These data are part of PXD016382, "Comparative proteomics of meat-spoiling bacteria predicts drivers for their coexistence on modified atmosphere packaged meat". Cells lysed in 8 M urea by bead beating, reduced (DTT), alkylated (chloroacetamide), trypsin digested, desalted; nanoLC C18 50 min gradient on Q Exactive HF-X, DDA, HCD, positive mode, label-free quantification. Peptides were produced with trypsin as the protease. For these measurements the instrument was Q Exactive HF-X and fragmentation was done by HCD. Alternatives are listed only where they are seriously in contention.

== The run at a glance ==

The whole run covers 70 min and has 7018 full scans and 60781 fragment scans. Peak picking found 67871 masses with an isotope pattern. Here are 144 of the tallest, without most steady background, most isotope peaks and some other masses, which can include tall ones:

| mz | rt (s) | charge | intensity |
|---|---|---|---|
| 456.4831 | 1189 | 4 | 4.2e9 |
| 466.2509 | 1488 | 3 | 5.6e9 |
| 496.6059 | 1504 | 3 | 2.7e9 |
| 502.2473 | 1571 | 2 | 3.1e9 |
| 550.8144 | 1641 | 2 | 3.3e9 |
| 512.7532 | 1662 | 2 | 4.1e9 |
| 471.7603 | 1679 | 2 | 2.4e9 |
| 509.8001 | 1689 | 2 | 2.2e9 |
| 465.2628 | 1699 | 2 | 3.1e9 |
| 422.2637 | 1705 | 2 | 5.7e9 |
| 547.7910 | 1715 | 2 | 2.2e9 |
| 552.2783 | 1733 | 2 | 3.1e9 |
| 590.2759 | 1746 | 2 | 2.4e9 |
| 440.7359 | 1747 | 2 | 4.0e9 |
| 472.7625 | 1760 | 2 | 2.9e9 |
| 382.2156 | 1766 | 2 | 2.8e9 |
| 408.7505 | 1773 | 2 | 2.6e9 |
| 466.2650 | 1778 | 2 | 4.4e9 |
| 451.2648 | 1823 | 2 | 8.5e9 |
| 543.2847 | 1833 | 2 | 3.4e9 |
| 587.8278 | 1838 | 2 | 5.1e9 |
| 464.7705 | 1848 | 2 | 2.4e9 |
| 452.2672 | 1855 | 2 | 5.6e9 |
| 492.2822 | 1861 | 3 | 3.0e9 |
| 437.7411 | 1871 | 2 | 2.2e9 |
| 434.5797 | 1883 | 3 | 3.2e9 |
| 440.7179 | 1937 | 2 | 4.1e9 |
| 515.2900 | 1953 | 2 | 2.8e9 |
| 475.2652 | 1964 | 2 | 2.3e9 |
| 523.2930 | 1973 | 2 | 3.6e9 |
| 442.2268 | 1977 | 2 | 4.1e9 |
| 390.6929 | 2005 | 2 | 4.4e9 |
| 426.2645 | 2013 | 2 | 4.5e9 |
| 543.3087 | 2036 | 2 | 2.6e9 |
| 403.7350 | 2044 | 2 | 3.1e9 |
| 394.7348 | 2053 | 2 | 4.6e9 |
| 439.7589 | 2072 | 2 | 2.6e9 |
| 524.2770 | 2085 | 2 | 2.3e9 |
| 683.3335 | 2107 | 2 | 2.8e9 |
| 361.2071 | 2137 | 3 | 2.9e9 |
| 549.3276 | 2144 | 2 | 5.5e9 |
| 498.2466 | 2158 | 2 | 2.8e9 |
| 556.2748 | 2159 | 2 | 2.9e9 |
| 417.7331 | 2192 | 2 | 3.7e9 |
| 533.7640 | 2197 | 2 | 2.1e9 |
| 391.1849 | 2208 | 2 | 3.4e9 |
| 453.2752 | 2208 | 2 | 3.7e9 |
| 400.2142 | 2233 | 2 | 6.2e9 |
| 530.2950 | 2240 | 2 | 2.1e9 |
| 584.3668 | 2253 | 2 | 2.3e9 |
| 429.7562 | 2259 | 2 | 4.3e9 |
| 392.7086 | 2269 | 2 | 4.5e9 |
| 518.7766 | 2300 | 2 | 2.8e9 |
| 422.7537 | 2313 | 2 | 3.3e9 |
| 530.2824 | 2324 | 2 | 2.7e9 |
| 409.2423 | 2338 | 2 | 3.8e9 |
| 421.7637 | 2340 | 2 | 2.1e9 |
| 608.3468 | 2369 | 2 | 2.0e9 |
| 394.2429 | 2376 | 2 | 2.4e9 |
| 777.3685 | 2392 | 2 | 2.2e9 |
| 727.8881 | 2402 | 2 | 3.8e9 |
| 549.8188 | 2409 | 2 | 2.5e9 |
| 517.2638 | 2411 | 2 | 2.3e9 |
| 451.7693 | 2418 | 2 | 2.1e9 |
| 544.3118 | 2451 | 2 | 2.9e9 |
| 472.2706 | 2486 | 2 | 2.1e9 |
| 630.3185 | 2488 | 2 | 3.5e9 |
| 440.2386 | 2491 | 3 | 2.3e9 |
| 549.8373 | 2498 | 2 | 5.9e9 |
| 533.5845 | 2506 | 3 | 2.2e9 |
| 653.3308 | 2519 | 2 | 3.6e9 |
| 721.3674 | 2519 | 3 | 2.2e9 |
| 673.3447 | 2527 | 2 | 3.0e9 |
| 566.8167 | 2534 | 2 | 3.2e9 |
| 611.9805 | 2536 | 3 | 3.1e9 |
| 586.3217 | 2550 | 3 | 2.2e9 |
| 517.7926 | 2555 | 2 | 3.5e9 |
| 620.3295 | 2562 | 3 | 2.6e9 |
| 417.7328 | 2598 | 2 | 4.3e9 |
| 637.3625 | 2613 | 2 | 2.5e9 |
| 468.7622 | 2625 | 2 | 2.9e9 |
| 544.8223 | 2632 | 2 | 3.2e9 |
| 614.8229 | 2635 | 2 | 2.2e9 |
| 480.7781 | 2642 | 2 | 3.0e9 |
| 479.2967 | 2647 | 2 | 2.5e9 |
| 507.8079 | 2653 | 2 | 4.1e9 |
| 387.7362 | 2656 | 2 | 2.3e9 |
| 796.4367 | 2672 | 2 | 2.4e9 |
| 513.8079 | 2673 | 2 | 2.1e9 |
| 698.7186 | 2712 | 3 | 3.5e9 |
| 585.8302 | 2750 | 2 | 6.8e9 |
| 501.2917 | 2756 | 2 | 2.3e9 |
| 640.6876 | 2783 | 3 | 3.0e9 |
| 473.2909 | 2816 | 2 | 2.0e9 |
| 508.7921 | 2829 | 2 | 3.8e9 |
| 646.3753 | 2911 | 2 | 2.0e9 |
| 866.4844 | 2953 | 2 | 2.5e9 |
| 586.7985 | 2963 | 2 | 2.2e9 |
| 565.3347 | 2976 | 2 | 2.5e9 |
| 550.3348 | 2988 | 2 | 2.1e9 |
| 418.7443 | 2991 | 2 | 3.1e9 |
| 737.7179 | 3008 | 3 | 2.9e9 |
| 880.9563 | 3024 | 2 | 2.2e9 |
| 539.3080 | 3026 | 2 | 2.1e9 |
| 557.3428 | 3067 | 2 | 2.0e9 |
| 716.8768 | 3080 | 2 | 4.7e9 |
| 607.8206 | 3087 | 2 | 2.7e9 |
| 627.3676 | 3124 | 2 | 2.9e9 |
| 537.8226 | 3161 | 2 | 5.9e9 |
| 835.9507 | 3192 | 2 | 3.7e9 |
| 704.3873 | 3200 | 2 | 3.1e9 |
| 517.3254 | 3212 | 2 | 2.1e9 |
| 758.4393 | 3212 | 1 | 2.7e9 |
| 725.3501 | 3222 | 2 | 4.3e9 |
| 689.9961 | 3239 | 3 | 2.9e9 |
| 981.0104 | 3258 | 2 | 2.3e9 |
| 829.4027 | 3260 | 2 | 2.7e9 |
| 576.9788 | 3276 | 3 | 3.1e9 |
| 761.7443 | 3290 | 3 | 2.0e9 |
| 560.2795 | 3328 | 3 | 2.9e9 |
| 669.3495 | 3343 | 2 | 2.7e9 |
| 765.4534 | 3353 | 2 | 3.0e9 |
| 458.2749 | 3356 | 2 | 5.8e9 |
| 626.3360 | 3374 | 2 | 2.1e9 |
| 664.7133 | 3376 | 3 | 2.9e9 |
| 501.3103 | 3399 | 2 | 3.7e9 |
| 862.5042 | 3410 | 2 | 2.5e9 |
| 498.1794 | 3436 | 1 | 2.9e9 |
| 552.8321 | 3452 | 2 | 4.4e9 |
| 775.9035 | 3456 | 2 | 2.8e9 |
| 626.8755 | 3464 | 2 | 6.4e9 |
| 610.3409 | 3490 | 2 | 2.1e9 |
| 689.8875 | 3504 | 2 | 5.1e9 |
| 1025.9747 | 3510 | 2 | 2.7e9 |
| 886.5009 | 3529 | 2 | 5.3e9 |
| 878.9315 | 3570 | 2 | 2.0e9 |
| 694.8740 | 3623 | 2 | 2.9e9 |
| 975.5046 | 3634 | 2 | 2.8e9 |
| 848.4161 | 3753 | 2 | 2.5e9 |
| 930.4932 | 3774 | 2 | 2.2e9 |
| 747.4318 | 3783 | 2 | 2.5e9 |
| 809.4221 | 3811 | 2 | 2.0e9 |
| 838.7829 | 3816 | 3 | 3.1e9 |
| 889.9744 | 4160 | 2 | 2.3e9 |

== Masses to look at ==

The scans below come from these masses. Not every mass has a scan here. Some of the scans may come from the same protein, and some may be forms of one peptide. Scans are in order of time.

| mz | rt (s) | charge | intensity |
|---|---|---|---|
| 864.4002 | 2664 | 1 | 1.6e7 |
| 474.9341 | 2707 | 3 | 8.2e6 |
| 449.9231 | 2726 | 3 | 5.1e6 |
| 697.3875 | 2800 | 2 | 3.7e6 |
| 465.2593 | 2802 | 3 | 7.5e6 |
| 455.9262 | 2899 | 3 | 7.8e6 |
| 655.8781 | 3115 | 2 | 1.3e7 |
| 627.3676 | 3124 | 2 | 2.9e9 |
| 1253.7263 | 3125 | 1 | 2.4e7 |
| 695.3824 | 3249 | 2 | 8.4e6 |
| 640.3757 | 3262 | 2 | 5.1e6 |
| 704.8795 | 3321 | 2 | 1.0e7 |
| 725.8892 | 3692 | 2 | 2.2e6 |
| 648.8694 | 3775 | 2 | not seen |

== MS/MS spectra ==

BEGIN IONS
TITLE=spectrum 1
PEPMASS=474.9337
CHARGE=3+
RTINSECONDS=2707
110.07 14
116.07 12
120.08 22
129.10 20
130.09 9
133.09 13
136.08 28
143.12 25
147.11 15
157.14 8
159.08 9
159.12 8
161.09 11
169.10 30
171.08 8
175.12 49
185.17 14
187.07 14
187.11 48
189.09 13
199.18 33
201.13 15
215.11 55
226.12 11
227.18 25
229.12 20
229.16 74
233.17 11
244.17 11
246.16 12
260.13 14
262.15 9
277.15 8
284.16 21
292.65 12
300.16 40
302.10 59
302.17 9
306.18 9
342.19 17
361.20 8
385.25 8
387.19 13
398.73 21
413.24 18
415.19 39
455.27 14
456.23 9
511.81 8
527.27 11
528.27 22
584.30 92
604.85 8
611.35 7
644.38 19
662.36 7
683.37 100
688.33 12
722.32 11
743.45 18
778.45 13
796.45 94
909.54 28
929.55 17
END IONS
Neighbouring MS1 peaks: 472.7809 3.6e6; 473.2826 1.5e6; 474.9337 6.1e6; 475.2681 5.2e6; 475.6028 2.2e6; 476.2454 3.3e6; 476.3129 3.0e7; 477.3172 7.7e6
Assignments: {"y6": 683.37, "y7": 796.45, "y5": 584.30, "DAD internal": 302.10, "b2": 215.11, "y1": 175.12, "a2": 187.11, "ADL internal": 300.16, "DADL internal": 415.19, "LI-CO internal": 199.18, "y8": 909.54, "LI internal": 227.18, "y7^2": 398.73, "DL internal": 229.12, "ADLI internal": 413.24, "DL-CO internal": 201.13, "imm(H)": 110.07, "y8^2": 455.27, "DA internal": 187.07, "y5^2": 292.65, "y4": 527.27, "DA-CO internal": 159.08, "y2": 262.15, "y9^2": 511.81, "y11^2": 604.85, "y12^2": 662.36}
ID: VDADLIIVGAH(+57.02)SR (75%)

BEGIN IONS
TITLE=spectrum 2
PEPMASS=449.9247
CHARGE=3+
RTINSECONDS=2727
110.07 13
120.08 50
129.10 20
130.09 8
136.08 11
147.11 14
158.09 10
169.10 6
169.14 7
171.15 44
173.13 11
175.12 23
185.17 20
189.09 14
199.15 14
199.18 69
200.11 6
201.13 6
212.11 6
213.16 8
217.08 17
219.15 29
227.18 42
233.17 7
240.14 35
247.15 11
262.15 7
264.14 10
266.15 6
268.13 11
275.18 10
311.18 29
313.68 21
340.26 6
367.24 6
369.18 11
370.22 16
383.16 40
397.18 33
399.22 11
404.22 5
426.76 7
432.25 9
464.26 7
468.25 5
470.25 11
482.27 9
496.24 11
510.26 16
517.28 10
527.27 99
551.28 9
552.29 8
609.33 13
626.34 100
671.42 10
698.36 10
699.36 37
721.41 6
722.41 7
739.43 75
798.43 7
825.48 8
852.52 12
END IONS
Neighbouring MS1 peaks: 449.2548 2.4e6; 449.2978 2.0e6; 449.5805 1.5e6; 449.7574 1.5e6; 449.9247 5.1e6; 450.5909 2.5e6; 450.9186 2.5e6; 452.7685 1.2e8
Assignments: {"y6": 626.34, "y5": 527.27, "y7": 739.43, "LI-CO internal": 199.18, "LI internal": 227.18, "b4": 383.16, "a3": 240.14, "D(-18.01)ADL internal": 397.18, "y1": 175.12, "y6^2": 313.68, "IV-CO internal": 185.17, "y7^2": 370.22, "imm(H)": 110.07, "b6": 609.33, "y8": 852.52, "y4": 470.25, "b3": 268.13, "y3": 399.22, "b5": 496.24, "y5^2": 264.14, "y1-NH3": 158.09, "IV internal": 213.16, "y8^2": 426.76, "y2": 262.15, "LII internal": 340.26, "a2": 169.10, "y7-H2O": 721.41, "y3^2": 200.11, "a5": 468.25}
ID: VD(-18.01)ADLIIVGAHSR (65%); VDAD(-18.01)LIIVGAHSR (25%)
The site of the modification is ambiguous.

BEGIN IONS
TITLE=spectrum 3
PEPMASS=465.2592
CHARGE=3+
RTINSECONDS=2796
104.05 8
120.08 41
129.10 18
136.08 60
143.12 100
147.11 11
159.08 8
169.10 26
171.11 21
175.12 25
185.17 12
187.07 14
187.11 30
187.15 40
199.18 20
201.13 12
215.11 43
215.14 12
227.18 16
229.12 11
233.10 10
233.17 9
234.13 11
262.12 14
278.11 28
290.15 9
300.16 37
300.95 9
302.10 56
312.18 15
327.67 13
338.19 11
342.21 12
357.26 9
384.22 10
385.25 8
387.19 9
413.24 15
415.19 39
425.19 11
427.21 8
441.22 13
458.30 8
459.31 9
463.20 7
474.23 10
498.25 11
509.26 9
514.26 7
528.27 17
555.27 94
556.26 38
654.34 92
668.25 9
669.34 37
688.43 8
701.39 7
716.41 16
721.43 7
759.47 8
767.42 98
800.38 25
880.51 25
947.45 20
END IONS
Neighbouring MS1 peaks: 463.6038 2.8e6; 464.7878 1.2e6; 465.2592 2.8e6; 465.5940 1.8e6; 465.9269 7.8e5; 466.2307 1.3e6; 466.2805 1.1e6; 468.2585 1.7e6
Assignments: {"y7": 767.42, "y5": 555.27, "y6": 654.34, "DAD internal": 302.10, "b2": 215.11, "DADL internal": 415.19, "ADL internal": 300.16, "a2": 187.11, "y8": 880.51, "y1": 175.12, "ADLI internal": 413.24, "y6^2": 327.67, "DLI internal": 342.21, "y4": 498.25, "y7^2": 384.22, "y2": 290.15, "y3": 427.21, "b5": 514.26}
ID: VDADLIIVGAHS(+27.99)R (90%)

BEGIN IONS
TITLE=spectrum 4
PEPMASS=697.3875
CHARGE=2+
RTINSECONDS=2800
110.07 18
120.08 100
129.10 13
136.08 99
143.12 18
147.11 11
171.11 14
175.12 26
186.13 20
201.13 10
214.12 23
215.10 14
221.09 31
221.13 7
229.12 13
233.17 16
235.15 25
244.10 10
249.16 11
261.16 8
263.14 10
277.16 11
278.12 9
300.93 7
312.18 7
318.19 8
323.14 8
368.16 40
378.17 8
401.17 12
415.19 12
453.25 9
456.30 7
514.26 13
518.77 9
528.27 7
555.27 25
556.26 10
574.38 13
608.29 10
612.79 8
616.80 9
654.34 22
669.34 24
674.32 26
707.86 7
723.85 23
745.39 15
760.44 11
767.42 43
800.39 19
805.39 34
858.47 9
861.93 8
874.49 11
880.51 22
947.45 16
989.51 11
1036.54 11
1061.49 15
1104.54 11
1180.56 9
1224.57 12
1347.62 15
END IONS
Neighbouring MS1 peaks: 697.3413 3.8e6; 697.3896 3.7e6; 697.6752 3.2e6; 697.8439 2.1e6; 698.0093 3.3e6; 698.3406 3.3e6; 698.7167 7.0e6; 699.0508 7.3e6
Same neutral mass as scan 3, at another charge and at about the same time. The peaks in common include scan 3's b2, b5, y1, y5, y6, y7 and y8.
Assignments: {"y7": 767.42, "y1": 175.12, "y5": 555.27, "y8": 880.51, "y6": 654.34, "imm(H)": 110.07, "b2": 215.10, "b5": 514.26, "b4": 401.17}
ID: VDADLIIVGAHS(+27.99)R (85%)

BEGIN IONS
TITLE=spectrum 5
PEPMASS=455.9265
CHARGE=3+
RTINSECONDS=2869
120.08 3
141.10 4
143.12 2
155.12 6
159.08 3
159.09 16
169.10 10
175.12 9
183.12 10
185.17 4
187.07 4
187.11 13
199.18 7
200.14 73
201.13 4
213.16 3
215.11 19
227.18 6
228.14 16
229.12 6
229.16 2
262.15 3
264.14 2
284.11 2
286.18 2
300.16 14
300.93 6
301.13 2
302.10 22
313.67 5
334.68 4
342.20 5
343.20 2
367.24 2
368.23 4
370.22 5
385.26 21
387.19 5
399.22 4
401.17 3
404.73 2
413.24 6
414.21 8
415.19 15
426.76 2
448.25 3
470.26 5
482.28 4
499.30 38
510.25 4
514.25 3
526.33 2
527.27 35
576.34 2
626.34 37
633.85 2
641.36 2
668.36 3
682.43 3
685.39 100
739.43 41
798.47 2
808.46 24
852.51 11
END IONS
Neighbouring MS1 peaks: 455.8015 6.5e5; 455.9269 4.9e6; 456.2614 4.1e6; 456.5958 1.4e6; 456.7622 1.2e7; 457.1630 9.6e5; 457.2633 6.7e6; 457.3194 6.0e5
Relative to scan 3, the neutral mass is about 28.00 Da lighter. The peaks in common include scan 3's b2, b5 and y1. Moved by the same mass: scan 3's y2 to 262.15, y3 to 399.22, y4 to 470.26, y5 to 527.27, y6 to 626.34.
Assignments: {"y7": 739.43, "y6": 626.34, "y5": 527.27, "DAD internal": 302.10, "b2": 215.11, "DADL internal": 415.19, "ADL internal": 300.16, "a2": 187.11, "y8": 852.51, "y1": 175.12, "ADLI internal": 413.24, "y7^2": 370.22, "DLI internal": 342.20, "y4": 470.26, "y6^2": 313.67, "y3": 399.22, "b5": 514.25, "y2": 262.15, "b4": 401.17, "y5^2": 264.14, "y8^2": 426.76, "y12^2": 633.85, "y11^2": 576.34}
ID: VDADLIIVGAHSR (99%)
Likely interfering peptide: NLWNPIR/2 at m/z 456.76, with b2 228.14, y3 385.26, y4 499.30, y5 685.39, y6 798.47

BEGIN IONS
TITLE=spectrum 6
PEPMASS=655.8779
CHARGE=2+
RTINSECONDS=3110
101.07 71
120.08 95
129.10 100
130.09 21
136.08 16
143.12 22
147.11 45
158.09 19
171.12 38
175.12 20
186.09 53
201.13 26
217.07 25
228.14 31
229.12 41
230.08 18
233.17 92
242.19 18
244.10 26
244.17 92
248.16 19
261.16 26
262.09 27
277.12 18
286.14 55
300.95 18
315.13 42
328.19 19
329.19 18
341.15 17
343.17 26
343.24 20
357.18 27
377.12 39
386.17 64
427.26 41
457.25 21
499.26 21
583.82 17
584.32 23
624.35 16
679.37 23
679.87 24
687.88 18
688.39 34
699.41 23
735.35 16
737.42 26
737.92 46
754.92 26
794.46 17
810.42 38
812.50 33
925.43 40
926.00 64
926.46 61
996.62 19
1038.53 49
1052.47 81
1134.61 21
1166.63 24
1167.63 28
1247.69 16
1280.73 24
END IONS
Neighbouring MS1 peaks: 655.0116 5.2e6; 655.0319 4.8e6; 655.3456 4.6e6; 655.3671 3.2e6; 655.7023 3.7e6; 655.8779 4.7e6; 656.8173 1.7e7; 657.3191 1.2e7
Assignments: {"y1-H2O": 129.10, "y2": 244.17, "a1": 101.07, "b4": 386.17, "b2": 186.09, "y1": 147.11, "b3": 315.13, "EALL internal": 427.26, "y7": 812.50, "QEV internal": 357.18, "y6": 699.41, "b5": 499.26, "y1-NH3": 130.09, "y3": 343.24, "EVV internal": 328.19, "y9": 996.62, "a2": 158.09}
ID: (+57.02)-AGEALLQEVVPK (75%)

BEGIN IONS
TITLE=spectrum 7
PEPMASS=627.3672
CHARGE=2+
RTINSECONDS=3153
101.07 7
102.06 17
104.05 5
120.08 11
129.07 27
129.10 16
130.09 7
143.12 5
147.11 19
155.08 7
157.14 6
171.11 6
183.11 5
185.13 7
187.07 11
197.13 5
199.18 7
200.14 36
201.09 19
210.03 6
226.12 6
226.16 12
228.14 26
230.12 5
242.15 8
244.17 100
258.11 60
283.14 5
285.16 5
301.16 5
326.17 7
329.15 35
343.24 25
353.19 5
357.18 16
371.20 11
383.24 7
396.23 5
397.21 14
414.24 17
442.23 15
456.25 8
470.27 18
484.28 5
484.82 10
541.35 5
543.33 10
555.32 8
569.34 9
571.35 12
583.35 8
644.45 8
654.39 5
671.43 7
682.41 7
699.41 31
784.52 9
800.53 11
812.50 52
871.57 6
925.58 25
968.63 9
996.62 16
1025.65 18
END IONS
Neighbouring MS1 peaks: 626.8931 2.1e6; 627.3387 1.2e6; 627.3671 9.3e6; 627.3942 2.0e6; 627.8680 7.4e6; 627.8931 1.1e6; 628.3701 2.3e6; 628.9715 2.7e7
Assignments: {"y2": 244.17, "b3": 258.11, "y7": 812.50, "b4": 329.15, "y6": 699.41, "b2": 129.07, "y8": 925.58, "y3": 343.24, "EA internal": 201.09, "y1": 147.11, "LQEV internal": 470.27, "imm(E)": 102.06, "a5": 414.24, "y9": 996.62, "QEV internal": 357.18, "y1-H2O": 129.10, "b5": 442.23, "y2-H2O": 226.16, "y5": 571.35, "GE internal": 187.07, "LQE internal": 371.20, "QEVV internal": 456.25, "b6": 555.32, "LQ internal": 242.15, "a2": 101.07, "y1-NH3": 130.09, "AL internal": 185.13, "AL-CO internal": 157.14, "a4": 301.16, "a3": 230.12, "LQE-H2O internal": 353.19, "LLQE internal": 484.28, "VP internal": 197.13}
ID: AGEALLQEVVPK (99%)
Likely interfering peptide: NLGPAGVTVAIIK/2 at m/z 626.89, with b2 228.14, b3 285.16, y6 644.45, y8 800.53, y9 871.57, y10 968.63, y11 1025.65

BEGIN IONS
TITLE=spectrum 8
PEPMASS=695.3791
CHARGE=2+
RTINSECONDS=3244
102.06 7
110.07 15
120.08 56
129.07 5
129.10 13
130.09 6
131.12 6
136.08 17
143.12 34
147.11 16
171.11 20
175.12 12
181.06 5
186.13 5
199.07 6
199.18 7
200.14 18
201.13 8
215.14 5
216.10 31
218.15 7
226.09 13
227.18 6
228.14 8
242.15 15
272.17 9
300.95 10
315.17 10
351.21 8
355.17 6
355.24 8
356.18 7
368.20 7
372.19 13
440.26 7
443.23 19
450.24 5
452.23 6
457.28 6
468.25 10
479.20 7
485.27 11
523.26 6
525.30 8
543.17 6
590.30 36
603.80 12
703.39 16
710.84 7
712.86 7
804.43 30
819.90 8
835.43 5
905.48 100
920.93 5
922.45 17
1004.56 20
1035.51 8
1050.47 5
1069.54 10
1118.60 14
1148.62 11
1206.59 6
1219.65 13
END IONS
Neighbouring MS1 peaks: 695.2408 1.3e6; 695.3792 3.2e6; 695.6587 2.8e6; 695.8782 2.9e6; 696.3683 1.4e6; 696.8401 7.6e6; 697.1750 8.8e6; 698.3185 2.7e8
Assignments: {"y9": 905.48, "imm(F)": 120.08, "y6": 590.30, "a2": 143.12, "TN internal": 216.10, "y8": 804.43, "y10": 1004.56, "b2": 171.11, "y5": 443.23, "y2-H2O": 200.14, "y1": 147.11, "y7": 703.39, "y11": 1118.60, "y4": 372.19, "y1-H2O": 129.10, "y12": 1219.65, "AD(-18.01)G internal": 226.09, "b5": 485.27, "b5-NH3": 468.25, "TNV internal": 315.17, "b3": 272.17, "y2-NH3": 201.13, "y2": 218.15, "b4-H2O": 368.20, "y1-NH3": 130.09, "a5": 457.28, "y4-NH3": 355.17, "IT internal": 215.14, "GA internal": 129.07}
ID: GITNVTTIFAD(-18.01)GAK (85%)

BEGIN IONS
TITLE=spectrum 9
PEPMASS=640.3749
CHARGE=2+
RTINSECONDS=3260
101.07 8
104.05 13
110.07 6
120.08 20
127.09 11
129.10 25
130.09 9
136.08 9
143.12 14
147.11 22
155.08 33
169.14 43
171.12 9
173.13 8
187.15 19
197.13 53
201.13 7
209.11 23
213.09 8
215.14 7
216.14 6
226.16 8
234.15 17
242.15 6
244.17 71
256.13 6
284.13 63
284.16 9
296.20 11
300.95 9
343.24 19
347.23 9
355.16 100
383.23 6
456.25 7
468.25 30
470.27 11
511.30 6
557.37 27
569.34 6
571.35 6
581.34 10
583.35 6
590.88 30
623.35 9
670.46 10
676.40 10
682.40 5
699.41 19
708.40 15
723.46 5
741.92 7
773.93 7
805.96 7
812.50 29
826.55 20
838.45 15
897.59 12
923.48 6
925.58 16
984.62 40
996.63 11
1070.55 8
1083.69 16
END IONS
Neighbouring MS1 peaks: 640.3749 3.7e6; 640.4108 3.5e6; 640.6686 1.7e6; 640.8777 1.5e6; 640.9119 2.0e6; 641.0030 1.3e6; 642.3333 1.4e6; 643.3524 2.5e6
Relative to scan 7, this peptide measures about 26.02 Da heavier. The peaks in common include that scan's y1, y2, y3, y5, y6, y7, y8 and y9. Moved by the same mass: scan 7's b2 to 155.08, b3 to 284.13, b4 to 355.16, b5 to 468.25, b6 to 581.34.
Assignments: {"b4": 355.16, "y2": 244.17, "b3": 284.13, "VP internal": 197.13, "VP-CO internal": 169.14, "b2": 155.08, "b5": 468.25, "y7": 812.50, "y1-H2O": 129.10, "y1": 147.11, "y6": 699.41, "y3": 343.24, "y8": 925.58, "b8": 838.45, "a2": 127.09, "LQEV internal": 470.27, "y9": 996.63, "VVP internal": 296.20, "b6": 581.34, "y1-NH3": 130.09, "y2-H2O": 226.16, "imm(Q)": 101.07, "QEVV internal": 456.25, "a3": 256.13, "LQ internal": 242.15, "y5": 571.35}
ID: (+26.02)-AGEALLQEVVPK (90%)

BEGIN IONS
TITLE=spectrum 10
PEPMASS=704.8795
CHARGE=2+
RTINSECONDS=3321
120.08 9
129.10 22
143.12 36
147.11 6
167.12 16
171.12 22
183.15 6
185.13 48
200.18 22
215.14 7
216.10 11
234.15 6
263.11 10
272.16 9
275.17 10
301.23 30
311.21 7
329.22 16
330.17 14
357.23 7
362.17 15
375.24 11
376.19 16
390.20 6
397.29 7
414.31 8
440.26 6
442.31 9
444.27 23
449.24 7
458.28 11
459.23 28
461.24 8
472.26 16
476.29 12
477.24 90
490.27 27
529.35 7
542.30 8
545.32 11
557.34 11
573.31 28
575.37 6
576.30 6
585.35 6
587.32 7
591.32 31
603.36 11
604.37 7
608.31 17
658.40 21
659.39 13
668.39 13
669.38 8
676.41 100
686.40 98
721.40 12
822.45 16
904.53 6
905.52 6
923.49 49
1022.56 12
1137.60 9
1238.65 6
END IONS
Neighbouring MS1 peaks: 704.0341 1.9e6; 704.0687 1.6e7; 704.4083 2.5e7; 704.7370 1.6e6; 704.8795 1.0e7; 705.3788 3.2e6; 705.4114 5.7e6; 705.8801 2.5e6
Relative to scan 8, this peptide measures about 19.00 Da heavier. Recurring here: scan 8's b2, b3 and y1. Shifted by that mass: scan 8's y11 to 1137.60, y12 to 1238.65.
Assignments: {"y9": 923.49, "a2": 143.12, "b2": 171.12, "y1-H2O": 129.10, "y6": 608.31, "y8": 822.45, "y10": 1022.56, "y7": 721.40, "y3": 275.17, "imm(F)": 120.08, "b3": 272.16, "y11": 1137.60, "y5": 461.24, "y12": 1238.65, "y4": 390.20, "y1": 147.11}
ID: GITN(+0.98)VTTIFADGAK (99%)

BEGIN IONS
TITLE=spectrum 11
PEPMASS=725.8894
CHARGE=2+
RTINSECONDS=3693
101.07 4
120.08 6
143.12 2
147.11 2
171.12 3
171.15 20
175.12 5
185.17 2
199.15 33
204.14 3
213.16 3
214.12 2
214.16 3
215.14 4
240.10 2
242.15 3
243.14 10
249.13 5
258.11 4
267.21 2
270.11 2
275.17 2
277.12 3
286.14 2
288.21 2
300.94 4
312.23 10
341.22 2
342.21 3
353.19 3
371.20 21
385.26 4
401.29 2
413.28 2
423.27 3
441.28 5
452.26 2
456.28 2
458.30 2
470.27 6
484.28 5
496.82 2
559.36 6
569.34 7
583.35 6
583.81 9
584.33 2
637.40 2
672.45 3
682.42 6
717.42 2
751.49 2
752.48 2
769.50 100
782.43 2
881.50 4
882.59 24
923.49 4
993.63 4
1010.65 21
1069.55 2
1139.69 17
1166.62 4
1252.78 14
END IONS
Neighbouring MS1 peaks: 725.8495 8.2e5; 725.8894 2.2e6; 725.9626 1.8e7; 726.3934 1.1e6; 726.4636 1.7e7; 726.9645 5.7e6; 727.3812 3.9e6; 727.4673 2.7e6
Assignments: {"b2": 243.14, "imm(F)": 120.08, "a2": 215.14, "y1": 147.11, "y5": 584.33, "y7^2": 452.26}
ID: LETGFYRRGSHK (30%)

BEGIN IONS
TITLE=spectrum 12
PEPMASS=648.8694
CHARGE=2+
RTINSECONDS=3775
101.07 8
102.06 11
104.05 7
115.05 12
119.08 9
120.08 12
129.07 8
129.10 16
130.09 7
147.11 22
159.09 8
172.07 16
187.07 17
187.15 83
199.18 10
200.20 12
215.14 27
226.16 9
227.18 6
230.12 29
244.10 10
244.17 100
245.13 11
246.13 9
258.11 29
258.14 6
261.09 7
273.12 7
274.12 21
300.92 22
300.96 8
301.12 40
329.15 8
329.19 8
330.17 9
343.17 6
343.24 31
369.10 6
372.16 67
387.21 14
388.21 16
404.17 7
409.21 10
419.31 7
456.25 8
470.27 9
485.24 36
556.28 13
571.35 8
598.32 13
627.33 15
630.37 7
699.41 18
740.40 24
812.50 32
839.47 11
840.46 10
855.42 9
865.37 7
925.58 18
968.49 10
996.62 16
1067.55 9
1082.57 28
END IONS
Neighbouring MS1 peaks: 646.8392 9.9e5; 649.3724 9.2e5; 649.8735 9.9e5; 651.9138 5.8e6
Relative to scan 7, this peptide measures about 43.00 Da heavier. The peaks in common include scan 7's y1, y2, y3, y5, y6, y7, y8 and y9. Moved by the same mass: that scan's b2 to 172.07, b3 to 301.12, b4 to 372.16, b5 to 485.24, b6 to 598.32.
Assignments: {"y2": 244.17, "b4": 372.16, "b3": 301.12, "b5": 485.24, "y7": 812.50, "y3": 343.24, "QE internal": 258.11, "QE-CO internal": 230.12, "y1": 147.11, "y6": 699.41, "y8": 925.58, "GE internal": 187.07, "y1-H2O": 129.10, "y9": 996.62, "b2": 172.07, "b6": 598.32, "b1": 115.05, "imm(E)": 102.06, "LL-CO internal": 199.18, "LQEV internal": 470.27, "y2-H2O": 226.16, "b8": 855.42, "y5": 571.35, "imm(Q)": 101.07, "QEVV internal": 456.25, "y1-NH3": 130.09, "a3": 273.12, "LL internal": 227.18}
ID: (+43.01)-AGEALLQEVVPK (90%)

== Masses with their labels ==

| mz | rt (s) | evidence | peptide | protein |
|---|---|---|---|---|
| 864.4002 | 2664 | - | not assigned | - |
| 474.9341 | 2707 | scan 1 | VDADLIIVGAH(+57.02)SR (uncertain) | Universal stress protein (A0AB35FY81), if the peptide is right |
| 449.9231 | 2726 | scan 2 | VD(-18.01)ADLIIVGAHSR (site uncertain) | Universal stress protein (A0AB35FY81) |
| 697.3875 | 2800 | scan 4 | VDADLIIVGAHS(+27.99)R | Universal stress protein (A0AB35FY81) |
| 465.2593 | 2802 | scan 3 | VDADLIIVGAHS(+27.99)R | Universal stress protein (A0AB35FY81) |
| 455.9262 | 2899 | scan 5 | VDADLIIVGAHSR | Universal stress protein (A0AB35FY81) |
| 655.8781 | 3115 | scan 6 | (+57.02)-AGEALLQEVVPK (uncertain) | Universal stress protein (A0AB35FY81), if the peptide is right |
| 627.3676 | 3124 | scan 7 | AGEALLQEVVPK | Universal stress protein (A0AB35FY81) |
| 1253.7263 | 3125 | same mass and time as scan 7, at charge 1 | AGEALLQEVVPK | Universal stress protein (A0AB35FY81) |
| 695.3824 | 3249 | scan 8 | GITNVTTIFAD(-18.01)GAK | Universal stress protein (A0AB35FY81) |
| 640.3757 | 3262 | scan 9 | (+26.02)-AGEALLQEVVPK | Universal stress protein (A0AB35FY81) |
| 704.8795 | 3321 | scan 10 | GITN(+0.98)VTTIFADGAK | Universal stress protein (A0AB35FY81) |
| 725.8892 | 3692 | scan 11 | LETGFYRRGSHK (only a guess) | - |
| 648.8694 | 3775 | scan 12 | (+43.01)-AGEALLQEVVPK | Universal stress protein (A0AB35FY81) |

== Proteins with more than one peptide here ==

- Scans 2, 3, 4, 5, 7, 8, 9, 10 and 12: 3 peptides of Universal stress protein (KII88_02710, A0AB35FY81). These scans cover residues 88-126 of its 155 residues. Scans 1 and 6 may belong here too.